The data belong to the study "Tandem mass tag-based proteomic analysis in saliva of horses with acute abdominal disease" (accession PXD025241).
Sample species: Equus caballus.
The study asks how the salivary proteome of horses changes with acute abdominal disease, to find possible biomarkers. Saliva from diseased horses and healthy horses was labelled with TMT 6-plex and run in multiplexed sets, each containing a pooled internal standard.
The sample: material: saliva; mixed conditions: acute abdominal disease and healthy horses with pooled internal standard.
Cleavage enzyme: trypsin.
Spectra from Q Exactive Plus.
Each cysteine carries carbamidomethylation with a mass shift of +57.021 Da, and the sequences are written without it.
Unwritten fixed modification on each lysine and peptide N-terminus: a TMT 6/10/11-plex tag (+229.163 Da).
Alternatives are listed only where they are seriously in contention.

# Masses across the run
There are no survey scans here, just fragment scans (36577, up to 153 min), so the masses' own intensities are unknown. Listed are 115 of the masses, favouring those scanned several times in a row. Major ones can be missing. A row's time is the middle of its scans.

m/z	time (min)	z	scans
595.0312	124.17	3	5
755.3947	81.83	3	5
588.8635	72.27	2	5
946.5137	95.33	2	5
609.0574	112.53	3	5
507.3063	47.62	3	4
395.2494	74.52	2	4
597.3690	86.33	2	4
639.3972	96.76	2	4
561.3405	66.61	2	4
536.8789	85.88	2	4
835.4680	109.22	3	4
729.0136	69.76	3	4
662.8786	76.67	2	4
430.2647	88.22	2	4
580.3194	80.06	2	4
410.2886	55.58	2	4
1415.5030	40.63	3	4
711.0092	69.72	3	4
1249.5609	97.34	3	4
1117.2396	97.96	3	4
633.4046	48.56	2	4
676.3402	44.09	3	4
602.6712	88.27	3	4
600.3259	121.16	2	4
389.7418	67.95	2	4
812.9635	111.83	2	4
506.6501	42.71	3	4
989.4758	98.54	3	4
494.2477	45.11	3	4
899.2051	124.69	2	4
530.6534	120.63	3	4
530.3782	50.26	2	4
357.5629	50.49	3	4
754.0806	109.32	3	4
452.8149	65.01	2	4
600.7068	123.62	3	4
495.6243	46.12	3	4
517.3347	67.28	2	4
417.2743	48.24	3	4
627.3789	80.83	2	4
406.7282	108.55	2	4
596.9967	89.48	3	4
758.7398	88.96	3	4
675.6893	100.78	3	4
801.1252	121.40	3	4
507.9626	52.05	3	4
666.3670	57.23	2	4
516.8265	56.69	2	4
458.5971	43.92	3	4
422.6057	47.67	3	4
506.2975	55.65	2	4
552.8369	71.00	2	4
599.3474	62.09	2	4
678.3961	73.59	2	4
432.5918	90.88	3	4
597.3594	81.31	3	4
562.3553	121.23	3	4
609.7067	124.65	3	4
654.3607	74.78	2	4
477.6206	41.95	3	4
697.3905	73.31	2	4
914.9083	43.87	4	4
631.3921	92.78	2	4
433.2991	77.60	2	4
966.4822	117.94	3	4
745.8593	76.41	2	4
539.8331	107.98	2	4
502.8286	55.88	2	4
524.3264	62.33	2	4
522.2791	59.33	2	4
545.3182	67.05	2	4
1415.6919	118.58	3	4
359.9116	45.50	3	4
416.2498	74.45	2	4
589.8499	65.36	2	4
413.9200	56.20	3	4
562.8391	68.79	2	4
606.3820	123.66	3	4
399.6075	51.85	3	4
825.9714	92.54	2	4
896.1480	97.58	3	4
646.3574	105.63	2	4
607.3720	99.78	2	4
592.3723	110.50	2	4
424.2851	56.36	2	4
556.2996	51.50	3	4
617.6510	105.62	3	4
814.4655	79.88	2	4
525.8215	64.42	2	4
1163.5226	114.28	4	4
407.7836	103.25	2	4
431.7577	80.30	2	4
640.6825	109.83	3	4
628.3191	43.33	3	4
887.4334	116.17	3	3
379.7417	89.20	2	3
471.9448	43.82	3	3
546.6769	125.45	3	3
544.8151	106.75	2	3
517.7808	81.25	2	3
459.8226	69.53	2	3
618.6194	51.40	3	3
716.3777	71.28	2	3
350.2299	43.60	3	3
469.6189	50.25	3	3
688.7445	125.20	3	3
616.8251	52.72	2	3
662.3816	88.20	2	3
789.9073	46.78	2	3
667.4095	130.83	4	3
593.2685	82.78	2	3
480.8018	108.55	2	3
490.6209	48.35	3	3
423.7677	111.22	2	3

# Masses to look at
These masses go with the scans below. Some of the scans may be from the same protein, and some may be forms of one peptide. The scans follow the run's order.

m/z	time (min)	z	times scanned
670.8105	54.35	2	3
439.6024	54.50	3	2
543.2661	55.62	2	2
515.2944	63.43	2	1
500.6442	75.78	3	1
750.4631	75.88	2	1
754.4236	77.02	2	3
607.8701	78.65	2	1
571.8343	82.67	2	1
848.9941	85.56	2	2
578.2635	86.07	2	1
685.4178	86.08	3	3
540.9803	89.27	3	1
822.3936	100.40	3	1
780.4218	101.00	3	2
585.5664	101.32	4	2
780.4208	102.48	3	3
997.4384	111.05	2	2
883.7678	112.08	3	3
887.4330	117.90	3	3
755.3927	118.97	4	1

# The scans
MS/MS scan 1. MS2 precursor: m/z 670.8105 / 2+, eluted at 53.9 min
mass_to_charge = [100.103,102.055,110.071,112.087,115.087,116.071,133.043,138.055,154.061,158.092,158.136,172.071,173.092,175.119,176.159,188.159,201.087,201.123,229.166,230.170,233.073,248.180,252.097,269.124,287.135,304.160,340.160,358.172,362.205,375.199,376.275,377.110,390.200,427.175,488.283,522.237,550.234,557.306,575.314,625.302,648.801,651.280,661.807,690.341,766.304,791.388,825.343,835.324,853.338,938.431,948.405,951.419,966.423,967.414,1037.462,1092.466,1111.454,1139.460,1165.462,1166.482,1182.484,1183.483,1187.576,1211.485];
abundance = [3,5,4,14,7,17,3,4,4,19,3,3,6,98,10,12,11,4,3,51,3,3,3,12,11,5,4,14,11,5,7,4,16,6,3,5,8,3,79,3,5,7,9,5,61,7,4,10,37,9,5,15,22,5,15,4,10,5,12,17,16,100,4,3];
Peptide matches: {"CCTDSLAER": 0.99}
Protein: Albumin (ALB, P35747)
Labelled peaks:
102.06,immonium E
112.09,immonium R-NH3
133.04,immonium C(cam)
158.09,y1-NH3
173.09,AE-CO internal
175.12,y1
201.09,AE internal
201.12,SL internal
230.17,whole tag
287.14,y2-NH3
304.16,y2
358.17,y3-NH3
362.21,a1
375.20,y3
377.11,CTD internal
390.20,b1
488.28,y4
522.24,a2
550.23,b2
557.31,y5-H2O
575.31,y5
651.28,b3
661.81,prec-H2O++
690.34,y6
766.30,b4
791.39,y7
825.34,a5
835.32,b5-H2O
853.34,b5
938.43,a6
948.41,b6-H2O
951.42,y8
966.42,b6
1037.46,b7

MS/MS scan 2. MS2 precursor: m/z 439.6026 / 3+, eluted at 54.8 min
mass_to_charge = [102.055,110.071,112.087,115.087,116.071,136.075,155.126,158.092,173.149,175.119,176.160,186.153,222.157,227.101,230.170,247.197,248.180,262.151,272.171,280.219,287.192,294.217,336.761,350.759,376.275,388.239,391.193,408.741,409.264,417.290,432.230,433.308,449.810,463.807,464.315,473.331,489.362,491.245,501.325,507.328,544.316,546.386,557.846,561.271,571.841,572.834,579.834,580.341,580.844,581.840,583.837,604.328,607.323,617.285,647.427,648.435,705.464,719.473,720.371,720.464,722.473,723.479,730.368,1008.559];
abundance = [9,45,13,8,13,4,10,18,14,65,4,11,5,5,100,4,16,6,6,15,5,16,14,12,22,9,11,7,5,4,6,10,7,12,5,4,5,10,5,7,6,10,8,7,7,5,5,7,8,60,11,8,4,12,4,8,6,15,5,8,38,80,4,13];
Peptide matches: {"KLPESER": 0.95}
Protein: Albumin (ALB, P35747)
Labelled peaks:
102.06,immonium E
112.09,immonium R-NH3
158.09,y1-NH3
175.12,y1
230.17,whole tag
294.22,b1++
350.76,b2++
391.19,y3
463.81,b4++
571.84,b6++
617.29,y5
730.37,y6

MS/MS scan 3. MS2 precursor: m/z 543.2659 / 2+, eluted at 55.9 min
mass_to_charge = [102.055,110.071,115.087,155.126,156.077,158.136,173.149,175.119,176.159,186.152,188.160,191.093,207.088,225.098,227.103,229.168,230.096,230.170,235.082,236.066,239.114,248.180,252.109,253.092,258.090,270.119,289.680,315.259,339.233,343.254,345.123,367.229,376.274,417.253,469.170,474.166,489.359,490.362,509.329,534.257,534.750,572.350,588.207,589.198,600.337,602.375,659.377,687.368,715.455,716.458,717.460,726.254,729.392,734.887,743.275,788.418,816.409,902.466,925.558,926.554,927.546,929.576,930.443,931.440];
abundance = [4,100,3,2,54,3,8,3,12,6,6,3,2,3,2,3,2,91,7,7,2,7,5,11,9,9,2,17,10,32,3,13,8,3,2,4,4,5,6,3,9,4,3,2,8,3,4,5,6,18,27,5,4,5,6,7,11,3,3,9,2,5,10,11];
Peptide matches: {"LPCSENH": 0.95}
Protein: Albumin (ALB, P35747)
Labelled peaks:
102.06,immonium E
110.07,immonium H
156.08,y1
230.10,PC-CO internal
230.17,whole tag
252.11,y2-H2O
253.09,y2-NH3
258.09,PC internal
270.12,y2
315.26,a1
343.25,b1
345.12,PCS internal
469.17,y4-NH3
474.17,PCSE internal
534.26,prec-H2O++
534.75,prec-NH3++
588.21,PCSEN internal
600.34,b3
659.38,a4
687.37,b4
726.25,y6-NH3
743.28,y6
788.42,a5
816.41,b5

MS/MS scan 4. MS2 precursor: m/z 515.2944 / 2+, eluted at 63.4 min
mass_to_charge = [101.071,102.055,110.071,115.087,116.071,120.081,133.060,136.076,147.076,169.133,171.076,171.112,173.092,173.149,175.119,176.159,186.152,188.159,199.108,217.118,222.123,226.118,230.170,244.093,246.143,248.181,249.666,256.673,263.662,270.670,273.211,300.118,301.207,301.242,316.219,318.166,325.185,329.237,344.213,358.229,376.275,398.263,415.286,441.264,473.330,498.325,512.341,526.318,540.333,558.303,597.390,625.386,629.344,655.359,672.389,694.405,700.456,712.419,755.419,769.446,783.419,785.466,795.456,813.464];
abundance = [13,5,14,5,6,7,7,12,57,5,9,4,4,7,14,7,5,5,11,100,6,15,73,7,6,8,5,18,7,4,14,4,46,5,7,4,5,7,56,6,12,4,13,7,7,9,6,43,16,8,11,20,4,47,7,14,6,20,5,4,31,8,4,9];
Peptide matches: {"APQVSTPT": 0.99}
Protein: Albumin (ALB, P35747)
Labelled peaks:
101.07,immonium Q
102.06,y1-H2O
199.11,y2-H2O
217.12,y2
230.17,whole tag
273.21,a1
301.21,b1
318.17,y3
325.19,PQV internal
398.26,b2
498.33,a3
526.32,b3
597.39,a4
625.39,b4
694.41,b5-H2O
712.42,b5
785.47,a6
795.46,b6-H2O
813.46,b6

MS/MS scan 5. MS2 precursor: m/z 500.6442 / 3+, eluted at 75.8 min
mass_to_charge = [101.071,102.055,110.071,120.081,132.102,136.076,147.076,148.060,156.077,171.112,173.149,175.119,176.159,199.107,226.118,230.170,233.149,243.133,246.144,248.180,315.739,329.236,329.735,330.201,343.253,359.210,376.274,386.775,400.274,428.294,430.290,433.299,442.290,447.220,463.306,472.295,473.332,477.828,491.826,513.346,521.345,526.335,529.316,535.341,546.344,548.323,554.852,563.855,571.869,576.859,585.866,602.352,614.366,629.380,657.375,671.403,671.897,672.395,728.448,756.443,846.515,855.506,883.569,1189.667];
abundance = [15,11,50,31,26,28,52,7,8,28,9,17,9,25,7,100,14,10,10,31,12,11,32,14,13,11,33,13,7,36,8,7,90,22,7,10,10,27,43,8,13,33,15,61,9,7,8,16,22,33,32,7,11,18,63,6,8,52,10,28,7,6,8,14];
Peptide matches: {"KAPQVSTPTL": 0.99}
Protein: Albumin (ALB, P35747)
Labelled peaks:
101.07,immonium Q
132.10,y1
230.17,whole tag
233.15,y2
329.74,b2++
330.20,y3
442.29,b4++
491.83,b5++
526.34,b6-H2O++
535.34,b6++
576.86,b7-H2O++
585.87,b7++
883.57,b4

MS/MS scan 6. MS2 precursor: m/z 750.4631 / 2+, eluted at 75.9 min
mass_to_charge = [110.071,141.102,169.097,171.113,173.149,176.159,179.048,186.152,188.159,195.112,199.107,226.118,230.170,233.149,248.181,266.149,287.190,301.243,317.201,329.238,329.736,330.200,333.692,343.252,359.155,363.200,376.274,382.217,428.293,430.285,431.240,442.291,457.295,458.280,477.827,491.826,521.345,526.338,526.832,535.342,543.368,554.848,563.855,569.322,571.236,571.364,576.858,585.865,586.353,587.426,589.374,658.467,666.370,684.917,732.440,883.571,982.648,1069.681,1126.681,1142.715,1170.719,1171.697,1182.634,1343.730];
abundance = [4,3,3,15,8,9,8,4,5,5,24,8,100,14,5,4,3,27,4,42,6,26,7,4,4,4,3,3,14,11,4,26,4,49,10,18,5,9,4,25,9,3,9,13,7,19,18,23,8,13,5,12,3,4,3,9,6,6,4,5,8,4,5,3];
The same neutral mass as scan 5, at another charge and at about the same time. Recurring here: that scan's b4, b5++, b6++, b7++, y2 and y3.
Peptide matches: {"KAPQVSTPTL": 0.99}
Protein: Albumin (ALB, P35747)
Labelled peaks:
230.17,whole tag
233.15,y2
330.20,y3
491.83,b5++
526.34,b6-H2O++
526.83,b6-NH3++
535.34,b6++
576.86,b7-H2O++
585.87,b7++
587.43,b1
658.47,b2
684.92,b9++
883.57,b4
982.65,b5
1069.68,b6
1170.72,b7

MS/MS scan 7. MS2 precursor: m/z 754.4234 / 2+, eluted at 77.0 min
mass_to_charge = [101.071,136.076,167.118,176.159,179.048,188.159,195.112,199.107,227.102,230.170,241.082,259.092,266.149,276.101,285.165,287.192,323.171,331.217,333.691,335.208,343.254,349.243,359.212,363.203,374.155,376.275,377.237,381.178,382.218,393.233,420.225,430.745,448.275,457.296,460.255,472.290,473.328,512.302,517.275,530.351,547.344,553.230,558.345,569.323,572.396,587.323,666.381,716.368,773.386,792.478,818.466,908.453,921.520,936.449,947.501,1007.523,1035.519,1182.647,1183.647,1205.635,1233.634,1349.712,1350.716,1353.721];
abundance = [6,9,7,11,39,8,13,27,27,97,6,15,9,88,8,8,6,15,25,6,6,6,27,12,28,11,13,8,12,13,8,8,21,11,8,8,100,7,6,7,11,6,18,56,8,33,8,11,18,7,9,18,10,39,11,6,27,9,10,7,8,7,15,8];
Peptide matches: {"ELDEGYVPK": 0.99}
Protein: Albumin (ALB, P35747)
Labelled peaks:
136.08,immonium Y
230.17,whole tag
331.22,a1
359.21,b1
376.28,y1
473.33,y2
572.40,y3
587.32,b3
716.37,b4
773.39,b5
792.48,y5
908.45,a6
921.52,y6
936.45,b6
1007.52,a7
1035.52,b7

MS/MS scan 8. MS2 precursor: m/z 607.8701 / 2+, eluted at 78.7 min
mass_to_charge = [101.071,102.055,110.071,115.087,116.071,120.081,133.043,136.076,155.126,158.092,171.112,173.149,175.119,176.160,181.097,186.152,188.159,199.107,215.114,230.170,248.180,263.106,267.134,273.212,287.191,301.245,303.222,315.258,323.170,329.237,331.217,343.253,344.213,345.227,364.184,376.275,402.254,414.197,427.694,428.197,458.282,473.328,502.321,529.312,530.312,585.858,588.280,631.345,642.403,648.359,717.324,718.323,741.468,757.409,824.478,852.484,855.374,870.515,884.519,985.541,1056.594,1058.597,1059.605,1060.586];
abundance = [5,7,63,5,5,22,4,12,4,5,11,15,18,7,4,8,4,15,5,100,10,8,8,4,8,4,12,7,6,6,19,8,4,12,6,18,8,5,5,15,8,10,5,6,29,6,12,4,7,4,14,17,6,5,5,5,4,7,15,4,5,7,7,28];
Peptide matches: {"TPTLVEIGR": 0.99}
Protein: Albumin (ALB, P35747)
Labelled peaks:
102.06,immonium E
158.09,y1-NH3
175.12,y1
215.11,y2-NH3
230.17,whole tag
303.22,a1
331.22,b1
345.23,y3
529.31,b3
642.40,b4
741.47,b5
870.52,b6
884.52,y8

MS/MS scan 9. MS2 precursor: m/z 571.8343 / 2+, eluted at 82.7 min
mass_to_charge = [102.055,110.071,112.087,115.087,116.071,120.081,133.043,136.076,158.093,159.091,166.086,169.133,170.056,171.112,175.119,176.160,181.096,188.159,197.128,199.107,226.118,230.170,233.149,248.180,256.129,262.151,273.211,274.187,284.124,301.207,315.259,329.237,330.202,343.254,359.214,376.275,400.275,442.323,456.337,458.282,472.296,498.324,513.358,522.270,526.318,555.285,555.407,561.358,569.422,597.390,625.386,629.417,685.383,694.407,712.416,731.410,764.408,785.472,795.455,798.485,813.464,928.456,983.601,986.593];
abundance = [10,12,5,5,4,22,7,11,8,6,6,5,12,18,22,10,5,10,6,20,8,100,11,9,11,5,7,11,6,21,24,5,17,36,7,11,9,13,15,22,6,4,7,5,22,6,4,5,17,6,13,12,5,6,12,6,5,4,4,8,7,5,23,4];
Relative to scan 4, the neutral mass is about 113.08 Da heavier. Recurring here: scan 4's b1, b3, b4, b5 and b6. Moved by the same mass: that scan's y2 to 330.20 (y3 here).
Peptide matches: {"APQVSTPTL": 0.99}
Protein: Albumin (ALB, P35747)
Labelled peaks:
230.17,whole tag
233.15,y2
273.21,a1
301.21,b1
330.20,y3
498.32,a3
526.32,b3
597.39,a4
625.39,b4
694.41,b5-H2O
712.42,b5
785.47,a6
795.46,b6-H2O
813.46,b6

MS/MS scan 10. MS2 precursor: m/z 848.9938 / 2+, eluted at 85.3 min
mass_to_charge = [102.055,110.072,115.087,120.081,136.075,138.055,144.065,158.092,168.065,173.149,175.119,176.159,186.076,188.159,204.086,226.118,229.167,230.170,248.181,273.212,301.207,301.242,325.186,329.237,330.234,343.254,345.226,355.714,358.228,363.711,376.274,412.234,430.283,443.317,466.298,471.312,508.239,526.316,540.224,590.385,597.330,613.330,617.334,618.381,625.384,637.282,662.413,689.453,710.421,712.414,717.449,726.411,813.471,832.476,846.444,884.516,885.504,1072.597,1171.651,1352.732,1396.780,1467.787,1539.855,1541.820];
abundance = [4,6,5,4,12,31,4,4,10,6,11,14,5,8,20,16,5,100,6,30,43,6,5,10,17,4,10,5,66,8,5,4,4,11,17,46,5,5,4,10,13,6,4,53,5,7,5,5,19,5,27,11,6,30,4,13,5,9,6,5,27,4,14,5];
Relative to scan 8, this peptide measures about 482.25 Da heavier. The peaks in common include scan 8's y1, y3 and y8. Shifted by that mass: scan 8's b1 to 813.47 (b6 here).
Peptide matches: {"APQVSTPTLVEIGR": 0.99}
Protein: Albumin (ALB, P35747)
Labelled peaks:
102.06,immonium E
158.09,y1-NH3
175.12,y1
230.17,whole tag
273.21,a1
301.21,b1
345.23,y3
526.32,b3
625.38,b4
712.41,b5
813.47,b6
884.52,y8
1072.60,y10
1171.65,y11
1396.78,y13

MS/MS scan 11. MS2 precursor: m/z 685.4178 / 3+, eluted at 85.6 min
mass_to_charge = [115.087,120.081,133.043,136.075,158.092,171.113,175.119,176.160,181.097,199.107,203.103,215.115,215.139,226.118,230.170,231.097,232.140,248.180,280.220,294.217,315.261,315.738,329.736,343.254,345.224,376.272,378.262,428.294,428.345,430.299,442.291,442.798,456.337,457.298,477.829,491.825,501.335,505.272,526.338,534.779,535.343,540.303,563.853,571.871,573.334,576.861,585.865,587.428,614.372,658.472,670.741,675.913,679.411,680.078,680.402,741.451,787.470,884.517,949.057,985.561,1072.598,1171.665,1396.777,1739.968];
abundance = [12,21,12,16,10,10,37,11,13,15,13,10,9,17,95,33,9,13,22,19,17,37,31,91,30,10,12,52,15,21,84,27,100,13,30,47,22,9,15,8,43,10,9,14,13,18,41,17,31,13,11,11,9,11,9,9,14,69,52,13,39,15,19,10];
Against scan 10, this peptide measures about 357.26 Da heavier. Recurring here: that scan's y1, y3, y8, y10, y11 and y13.
Peptide matches: {"KAPQVSTPTLVEIGR": 0.99}
Protein: Albumin (ALB, P35747)
Labelled peaks:
158.09,y1-NH3
171.11,IG internal
175.12,y1
181.10,TP-H2O internal
199.11,TP internal
215.12,y2-NH3
215.14,TL internal
226.12,PQ internal
230.17,whole tag
232.14,y2
294.22,b1++
329.74,b2++
345.22,y3
378.26,b3++
442.29,b4++
491.83,b5++
526.34,b6-H2O++
535.34,b6++
540.30,PTLVE internal
573.33,y5
576.86,b7-H2O++
585.87,b7++
587.43,b1
675.91,b9-H2O++
679.41,prec-H2O+++
741.45,b10++
787.47,y7
884.52,y8
985.56,y9
1072.60,y10
1171.67,y11
1396.78,y13

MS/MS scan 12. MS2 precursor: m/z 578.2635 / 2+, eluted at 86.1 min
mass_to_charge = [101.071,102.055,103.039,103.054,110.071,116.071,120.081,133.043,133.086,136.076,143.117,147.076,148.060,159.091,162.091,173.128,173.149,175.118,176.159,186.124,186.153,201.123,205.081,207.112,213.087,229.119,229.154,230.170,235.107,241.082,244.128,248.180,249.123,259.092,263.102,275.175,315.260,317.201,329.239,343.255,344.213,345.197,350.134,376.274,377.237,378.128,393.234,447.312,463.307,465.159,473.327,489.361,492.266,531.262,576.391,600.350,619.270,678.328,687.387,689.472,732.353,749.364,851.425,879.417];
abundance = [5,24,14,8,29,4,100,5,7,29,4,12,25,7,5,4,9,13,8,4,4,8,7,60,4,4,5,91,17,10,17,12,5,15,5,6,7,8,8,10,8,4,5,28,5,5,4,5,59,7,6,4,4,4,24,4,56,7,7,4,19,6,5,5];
Peptide matches: {"NCDLFEE": 0.95}
Protein: Albumin (ALB, P35747)
Labelled peaks:
102.06,immonium E
120.08,immonium F
133.04,immonium C(cam)
148.06,y1
230.17,whole tag
259.09,y2-H2O
344.21,b1
619.27,b3
732.35,b4
851.43,a5
879.42,b5

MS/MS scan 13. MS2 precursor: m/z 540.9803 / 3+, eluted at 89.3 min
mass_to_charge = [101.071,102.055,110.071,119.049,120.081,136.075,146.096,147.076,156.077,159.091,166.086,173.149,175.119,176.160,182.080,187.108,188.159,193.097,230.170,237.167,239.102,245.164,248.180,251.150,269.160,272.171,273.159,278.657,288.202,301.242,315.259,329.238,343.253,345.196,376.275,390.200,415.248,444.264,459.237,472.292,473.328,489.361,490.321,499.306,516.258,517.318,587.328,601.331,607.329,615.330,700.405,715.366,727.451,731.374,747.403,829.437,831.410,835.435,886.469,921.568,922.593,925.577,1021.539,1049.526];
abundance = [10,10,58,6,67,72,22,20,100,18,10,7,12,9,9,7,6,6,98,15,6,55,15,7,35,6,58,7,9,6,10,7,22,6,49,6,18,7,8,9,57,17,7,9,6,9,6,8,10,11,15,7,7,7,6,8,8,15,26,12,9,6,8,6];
Compared with scan 7, this peptide measures about 113.09 Da heavier. Recurring here: scan 7's y1 and y2. Shifted by that mass: that scan's b1 to 472.29 (b2 here), b3 to 700.41 (b4 here), b5 to 886.47 (b6 here), b6 to 1049.53 (b7 here).
Peptide matches: {"LELDEGYVPK": 0.99}
Protein: Albumin (ALB, P35747)
Labelled peaks:
102.06,immonium E
136.08,immonium Y
230.17,whole tag
237.17,y2++
315.26,a1
343.25,b1
376.28,y1
472.29,b2
473.33,y2
700.41,b4
886.47,b6
1021.54,a7
1049.53,b7

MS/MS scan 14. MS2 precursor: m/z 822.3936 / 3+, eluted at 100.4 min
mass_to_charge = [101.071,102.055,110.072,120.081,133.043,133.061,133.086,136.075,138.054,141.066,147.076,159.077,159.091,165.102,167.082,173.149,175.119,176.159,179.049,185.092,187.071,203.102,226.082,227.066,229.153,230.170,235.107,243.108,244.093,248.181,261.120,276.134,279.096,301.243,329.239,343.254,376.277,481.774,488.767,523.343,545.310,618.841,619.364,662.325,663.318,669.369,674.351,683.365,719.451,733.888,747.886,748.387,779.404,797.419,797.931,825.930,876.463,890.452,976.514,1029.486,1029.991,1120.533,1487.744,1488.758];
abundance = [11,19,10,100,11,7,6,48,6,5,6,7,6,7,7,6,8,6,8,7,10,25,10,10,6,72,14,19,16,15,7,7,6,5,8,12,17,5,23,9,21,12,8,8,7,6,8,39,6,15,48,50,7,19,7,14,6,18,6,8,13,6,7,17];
Peptide matches: {"KNCDLFEEVGEYDFQN": 0.99}
Protein: Albumin (ALB, P35747)
Labelled peaks:
101.07,immonium Q
102.06,immonium E
120.08,immonium F
133.04,immonium C(cam)
133.06,y1
136.08,immonium Y
159.08,GE-CO internal
187.07,GE internal
230.17,whole tag
243.11,y2-H2O
244.09,y2-NH3
261.12,y2
276.13,FQ internal
279.10,YD internal
488.77,b4++
545.31,b5++
618.84,b6++
683.37,b7++
747.89,b8++
748.39,b8++ iso1
797.42,b9++
825.93,b10++
890.45,b11++

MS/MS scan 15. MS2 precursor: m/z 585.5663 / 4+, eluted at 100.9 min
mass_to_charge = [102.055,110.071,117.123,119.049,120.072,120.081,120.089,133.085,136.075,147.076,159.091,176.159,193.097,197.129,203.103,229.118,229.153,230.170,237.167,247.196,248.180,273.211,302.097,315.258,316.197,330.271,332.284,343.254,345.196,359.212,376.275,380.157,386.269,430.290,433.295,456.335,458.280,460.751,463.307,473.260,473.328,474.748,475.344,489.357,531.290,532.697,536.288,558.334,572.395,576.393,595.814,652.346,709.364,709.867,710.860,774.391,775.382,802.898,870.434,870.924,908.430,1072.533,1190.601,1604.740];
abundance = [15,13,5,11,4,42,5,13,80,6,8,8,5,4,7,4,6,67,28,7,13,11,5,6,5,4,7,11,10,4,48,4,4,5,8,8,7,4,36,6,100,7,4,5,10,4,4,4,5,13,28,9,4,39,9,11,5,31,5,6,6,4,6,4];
Against scan 13, the neutral mass is about 718.32 Da heavier. Shared peaks include that scan's y1, y2 and y2++.
Peptide matches: {"RPCFSALELDEGYVPK": 0.99}
Protein: Albumin (ALB, P35747)
Labelled peaks:
102.06,immonium E
120.08,immonium F
136.08,immonium Y
197.13,VP internal
229.12,LD internal
230.17,whole tag
237.17,y2++
302.10,DEG internal
376.28,y1
386.27,b1
473.33,y2
474.75,b6++
531.29,b7++
572.40,y3
595.81,b8++
709.87,b10++
774.39,b11++
802.90,b12++

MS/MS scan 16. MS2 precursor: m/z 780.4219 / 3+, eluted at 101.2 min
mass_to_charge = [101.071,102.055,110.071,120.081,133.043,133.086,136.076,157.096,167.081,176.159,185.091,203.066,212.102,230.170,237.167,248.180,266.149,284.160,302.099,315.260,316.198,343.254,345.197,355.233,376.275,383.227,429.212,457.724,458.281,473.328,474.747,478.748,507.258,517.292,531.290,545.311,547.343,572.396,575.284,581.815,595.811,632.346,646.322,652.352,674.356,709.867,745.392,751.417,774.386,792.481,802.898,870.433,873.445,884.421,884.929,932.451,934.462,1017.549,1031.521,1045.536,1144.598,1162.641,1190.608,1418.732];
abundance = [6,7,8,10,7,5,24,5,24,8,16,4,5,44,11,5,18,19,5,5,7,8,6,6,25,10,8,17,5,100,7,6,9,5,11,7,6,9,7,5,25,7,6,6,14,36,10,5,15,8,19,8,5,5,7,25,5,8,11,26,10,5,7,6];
The same neutral mass as scan 15, in a different charge state and at about the same time. Recurring here: scan 15's b8++, b10++, b11++, b12++, y1, y2, y2++ and y3.
Peptide matches: {"RPCFSALELDEGYVPK": 0.99}
Protein: Albumin (ALB, P35747)
Labelled peaks:
102.06,immonium E
120.08,immonium F
133.04,immonium C(cam)
136.08,immonium Y
230.17,whole tag
237.17,y2++
302.10,DEG internal
376.28,y1
473.33,y2
474.75,b6++
531.29,b7++
572.40,y3
595.81,b8++
652.35,b9++
709.87,b10++
774.39,b11++
792.48,y5
802.90,b12++
884.42,b13++
884.93,b13++ iso1
1190.61,b8
1418.73,b10

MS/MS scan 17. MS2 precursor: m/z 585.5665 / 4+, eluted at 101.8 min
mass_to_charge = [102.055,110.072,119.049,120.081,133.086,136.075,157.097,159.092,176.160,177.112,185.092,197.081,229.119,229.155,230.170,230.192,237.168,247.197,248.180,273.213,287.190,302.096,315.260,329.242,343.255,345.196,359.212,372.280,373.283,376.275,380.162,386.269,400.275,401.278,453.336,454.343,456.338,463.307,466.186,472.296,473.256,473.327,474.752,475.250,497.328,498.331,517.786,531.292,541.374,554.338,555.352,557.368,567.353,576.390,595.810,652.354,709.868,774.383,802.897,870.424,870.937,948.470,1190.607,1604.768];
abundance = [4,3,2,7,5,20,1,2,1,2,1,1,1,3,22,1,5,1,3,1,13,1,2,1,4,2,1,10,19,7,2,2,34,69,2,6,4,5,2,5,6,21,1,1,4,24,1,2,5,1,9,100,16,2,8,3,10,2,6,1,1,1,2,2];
The same precursor as scan 15. The peaks in common include that scan's b7++, b8++, b10++, b11++, b12++, y1, y2 and y2++.
Peptide matches: {"RPCFSALELDEGYVPK": 0.99}
Protein: Albumin (ALB, P35747)
Labelled peaks:
102.06,immonium E
120.08,immonium F
136.08,immonium Y
230.17,whole tag
237.17,y2++
376.28,y1
386.27,b1
473.33,y2
474.75,b6++
475.25,b6++ iso1
531.29,b7++
595.81,b8++
652.35,b9++
709.87,b10++
774.38,b11++
802.90,b12++
1190.61,b8
1604.77,b12

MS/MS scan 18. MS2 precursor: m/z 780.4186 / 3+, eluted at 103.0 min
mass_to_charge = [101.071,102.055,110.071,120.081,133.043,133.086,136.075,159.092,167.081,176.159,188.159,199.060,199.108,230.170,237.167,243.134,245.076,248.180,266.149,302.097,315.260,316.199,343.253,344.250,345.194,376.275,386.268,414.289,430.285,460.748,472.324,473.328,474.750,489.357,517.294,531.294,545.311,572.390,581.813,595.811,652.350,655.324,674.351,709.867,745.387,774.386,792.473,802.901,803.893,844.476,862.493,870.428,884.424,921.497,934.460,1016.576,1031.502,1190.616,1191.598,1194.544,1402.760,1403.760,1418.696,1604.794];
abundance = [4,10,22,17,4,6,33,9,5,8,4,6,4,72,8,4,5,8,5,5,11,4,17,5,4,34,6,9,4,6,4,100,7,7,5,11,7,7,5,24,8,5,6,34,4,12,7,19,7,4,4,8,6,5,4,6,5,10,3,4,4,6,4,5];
The same neutral mass as scan 15, at another charge, but 2 min later. Shared peaks include that scan's b8++, b10++, b11++, b12++, y1, y2, y2++ and y3.
Peptide matches: {"RPCFSALELDEGYVPK": 0.99}
Protein: Albumin (ALB, P35747)
Labelled peaks:
102.06,immonium E
120.08,immonium F
133.04,immonium C(cam)
136.08,immonium Y
230.17,whole tag
237.17,y2++
243.13,LE internal
245.08,DE internal
302.10,DEG internal
376.28,y1
386.27,b1
473.33,y2
474.75,b6++
531.29,b7++
572.39,y3
595.81,b8++
652.35,b9++
709.87,b10++
774.39,b11++
792.47,y5
802.90,b12++
884.42,b13++
1190.62,b8
1604.79,b12

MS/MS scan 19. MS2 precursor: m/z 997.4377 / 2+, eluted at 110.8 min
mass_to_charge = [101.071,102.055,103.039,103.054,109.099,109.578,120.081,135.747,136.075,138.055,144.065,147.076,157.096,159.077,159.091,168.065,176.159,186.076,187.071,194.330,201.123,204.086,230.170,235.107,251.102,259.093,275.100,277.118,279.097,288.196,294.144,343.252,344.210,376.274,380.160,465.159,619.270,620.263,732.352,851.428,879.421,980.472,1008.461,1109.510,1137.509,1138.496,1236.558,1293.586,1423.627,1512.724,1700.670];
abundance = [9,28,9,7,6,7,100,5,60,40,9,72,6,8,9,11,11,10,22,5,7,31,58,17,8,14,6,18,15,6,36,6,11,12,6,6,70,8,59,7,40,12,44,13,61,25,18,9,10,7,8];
Relative to scan 12, this peptide measures about 838.35 Da heavier. Recurring here: that scan's b1, b3, b4 and b5.
Peptide matches: {"NCDLFEEVGEYDFQ": 0.99}
Protein: Albumin (ALB, P35747)
Labelled peaks:
101.07,immonium Q
102.06,immonium E
120.08,immonium F
136.08,immonium Y
147.08,y1
157.10,VG internal
159.08,GE-CO internal
187.07,GE internal
230.17,whole tag
251.10,YD-CO internal
259.09,EE internal
277.12,y2-NH3
279.10,YD internal
294.14,y2
344.21,b1
465.16,GEYD internal
619.27,b3
732.35,b4
851.43,a5
879.42,b5
980.47,a6
1008.46,b6
1109.51,a7
1137.51,b7
1236.56,b8
1293.59,b9

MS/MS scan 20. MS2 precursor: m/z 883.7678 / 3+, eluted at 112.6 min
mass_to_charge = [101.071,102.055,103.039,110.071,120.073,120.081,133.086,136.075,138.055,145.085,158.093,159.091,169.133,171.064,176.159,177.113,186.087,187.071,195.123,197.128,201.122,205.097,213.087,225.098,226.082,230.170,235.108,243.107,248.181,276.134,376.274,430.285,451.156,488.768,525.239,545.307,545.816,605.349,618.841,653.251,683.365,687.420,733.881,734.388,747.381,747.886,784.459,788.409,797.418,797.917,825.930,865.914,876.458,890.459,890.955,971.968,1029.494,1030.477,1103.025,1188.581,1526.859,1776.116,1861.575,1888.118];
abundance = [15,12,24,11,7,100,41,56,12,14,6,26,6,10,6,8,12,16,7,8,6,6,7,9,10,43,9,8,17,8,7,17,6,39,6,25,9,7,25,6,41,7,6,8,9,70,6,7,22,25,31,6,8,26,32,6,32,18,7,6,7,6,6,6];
Against scan 14, the neutral mass is about 184.12 Da heavier. Shared peaks include scan 14's b4++, b5++, b6++, b7++, b8++, b9++, b10++ and b11++.
Peptide matches: {"KNCDLFEEVGEYDFQNAL": 0.99}
Protein: Albumin (ALB, P35747)
Labelled peaks:
101.07,immonium Q
102.06,immonium E
120.08,immonium F
136.08,immonium Y
158.09,NA-CO internal
186.09,NA internal
187.07,GE internal
230.17,whole tag
243.11,QN internal
276.13,FQ internal
488.77,b4++
545.31,b5++
618.84,b6++
683.37,b7++
747.89,b8++
788.41,b9-H2O++
797.42,b9++
797.92,b9++ iso1
825.93,b10++
890.46,b11++
890.96,b11++ iso1
971.97,b12++
1029.49,b13++
1103.03,b14++

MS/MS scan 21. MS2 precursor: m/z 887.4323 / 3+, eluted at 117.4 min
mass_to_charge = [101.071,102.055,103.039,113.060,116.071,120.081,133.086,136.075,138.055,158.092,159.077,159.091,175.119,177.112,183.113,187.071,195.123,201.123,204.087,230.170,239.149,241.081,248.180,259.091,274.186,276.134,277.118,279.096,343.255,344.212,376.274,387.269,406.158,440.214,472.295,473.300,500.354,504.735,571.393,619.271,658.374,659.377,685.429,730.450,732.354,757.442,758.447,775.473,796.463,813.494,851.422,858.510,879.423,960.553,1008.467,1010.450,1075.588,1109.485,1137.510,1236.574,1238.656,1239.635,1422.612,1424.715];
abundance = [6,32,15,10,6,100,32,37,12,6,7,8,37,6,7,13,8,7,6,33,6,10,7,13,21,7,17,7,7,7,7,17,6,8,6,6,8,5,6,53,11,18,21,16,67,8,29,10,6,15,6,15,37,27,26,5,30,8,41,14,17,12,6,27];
Against scan 19, this peptide measures about 666.41 Da heavier. The peaks in common include that scan's b1, b3, b4, b5, b6, b7 and b8. Moved by the same mass: scan 19's y1 to 813.49 (y7 here), y2 to 960.55 (y8 here).
Peptide matches: {"NCDLFEEVGEYDFQNALIVR": 0.99}
Protein: Albumin (ALB, P35747)
Labelled peaks:
101.07,immonium Q
102.06,immonium E
120.08,immonium F
136.08,immonium Y
158.09,y1-NH3
159.08,GE-CO internal
175.12,y1
187.07,GE internal
230.17,whole tag
241.08,EE-H2O internal
259.09,EE internal
274.19,y2
276.13,FQ internal
277.12,FE internal
279.10,YD internal
344.21,b1
387.27,y3
406.16,FEE internal
500.35,y4
571.39,y5
619.27,b3
685.43,y6
732.35,b4
796.46,y7-NH3
813.49,y7
851.42,a5
879.42,b5
960.55,y8
1008.47,b6
1075.59,y9
1137.51,b7
1236.57,b8
1238.66,y10
1424.72,y12

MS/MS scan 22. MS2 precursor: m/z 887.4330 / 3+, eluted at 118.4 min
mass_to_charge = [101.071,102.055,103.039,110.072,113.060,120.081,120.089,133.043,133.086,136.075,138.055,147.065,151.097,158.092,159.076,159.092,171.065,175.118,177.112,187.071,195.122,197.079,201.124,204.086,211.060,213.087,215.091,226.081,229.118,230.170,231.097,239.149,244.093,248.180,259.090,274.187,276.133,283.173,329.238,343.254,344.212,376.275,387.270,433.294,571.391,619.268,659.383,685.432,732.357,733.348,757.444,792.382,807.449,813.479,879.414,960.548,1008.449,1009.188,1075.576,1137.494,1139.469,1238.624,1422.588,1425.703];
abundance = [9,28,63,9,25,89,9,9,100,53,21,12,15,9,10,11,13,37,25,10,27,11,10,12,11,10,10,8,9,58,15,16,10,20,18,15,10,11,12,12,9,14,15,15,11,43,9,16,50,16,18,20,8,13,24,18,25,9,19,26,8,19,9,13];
Same precursor as scan 21. Shared peaks include that scan's y1, y2, y3, y5, y6, y7, y8 and y9.
Peptide matches: {"NCDLFEEVGEYDFQNALIVR": 0.99}
Protein: Albumin (ALB, P35747)
Labelled peaks:
101.07,immonium Q
102.06,immonium E
120.08,immonium F
133.04,immonium C(cam)
136.08,immonium Y
158.09,y1-NH3
175.12,y1
230.17,whole tag
274.19,y2
344.21,b1
387.27,y3
571.39,y5
619.27,b3
685.43,y6
732.36,b4
813.48,y7
879.41,b5
960.55,y8
1008.45,b6
1075.58,y9
1137.49,b7

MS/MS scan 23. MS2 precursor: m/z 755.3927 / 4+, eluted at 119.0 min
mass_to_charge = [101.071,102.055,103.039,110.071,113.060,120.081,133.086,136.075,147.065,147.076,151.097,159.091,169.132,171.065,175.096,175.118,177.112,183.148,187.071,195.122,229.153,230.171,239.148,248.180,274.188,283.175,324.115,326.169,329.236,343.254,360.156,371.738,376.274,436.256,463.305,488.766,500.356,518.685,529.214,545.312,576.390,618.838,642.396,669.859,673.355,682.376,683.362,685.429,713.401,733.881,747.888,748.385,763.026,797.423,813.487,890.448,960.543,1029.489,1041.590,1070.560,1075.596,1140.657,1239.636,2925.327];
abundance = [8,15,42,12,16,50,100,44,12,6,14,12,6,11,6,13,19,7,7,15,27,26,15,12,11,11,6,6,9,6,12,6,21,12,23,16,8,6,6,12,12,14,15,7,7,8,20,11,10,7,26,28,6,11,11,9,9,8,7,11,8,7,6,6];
Peptide matches: {"KNCDLFEEVGEYDFQNALIVR via the M+1 peak": 0.99}
Protein: Albumin (ALB, P35747)
Labelled peaks:
101.07,immonium Q
102.06,immonium E
120.08,immonium F
136.08,immonium Y
175.12,y1
230.17,whole tag
274.19,y2
488.77,b4++
500.36,y4
545.31,b5++
618.84,b6++
683.36,b7++
685.43,y6
747.89,b8++
748.39,b8++ iso1
797.42,b9++
813.49,y7
890.45,b11++
960.54,y8
1029.49,b13++
1075.60,y9

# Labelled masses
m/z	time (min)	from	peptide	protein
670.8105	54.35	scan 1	CCTDSLAER	ALB
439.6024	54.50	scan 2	KLPESER	ALB
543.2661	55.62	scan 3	LPCSENH	ALB
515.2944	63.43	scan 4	APQVSTPT	ALB
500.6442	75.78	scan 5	KAPQVSTPTL	ALB
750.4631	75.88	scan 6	KAPQVSTPTL	ALB
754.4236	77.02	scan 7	ELDEGYVPK	ALB
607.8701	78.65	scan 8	TPTLVEIGR	ALB
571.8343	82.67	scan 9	APQVSTPTL	ALB
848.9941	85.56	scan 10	APQVSTPTLVEIGR	ALB
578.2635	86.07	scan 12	NCDLFEE	ALB
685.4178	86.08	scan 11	KAPQVSTPTLVEIGR	ALB
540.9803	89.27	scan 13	LELDEGYVPK	ALB
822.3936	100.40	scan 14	KNCDLFEEVGEYDFQN	ALB
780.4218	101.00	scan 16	RPCFSALELDEGYVPK	ALB
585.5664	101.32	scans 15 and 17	RPCFSALELDEGYVPK	ALB
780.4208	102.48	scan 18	RPCFSALELDEGYVPK	ALB
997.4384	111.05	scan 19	NCDLFEEVGEYDFQ	ALB
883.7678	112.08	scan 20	KNCDLFEEVGEYDFQNAL	ALB
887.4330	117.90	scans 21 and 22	NCDLFEEVGEYDFQNALIVR	ALB
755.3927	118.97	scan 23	KNCDLFEEVGEYDFQNALIVR via the M+1 peak	ALB

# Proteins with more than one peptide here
- Scans 1, 2, 3, 4, 5, 6, 7, 8, 9, 10, 11, 12, 13, 14, 15, 16, 17, 18, 19, 20, 21, 22 and 23: 18 peptides of Albumin (ALB, P35747). These scans cover residues 413-433, 437-451, 462-475 and 499-523 of its 607 residues.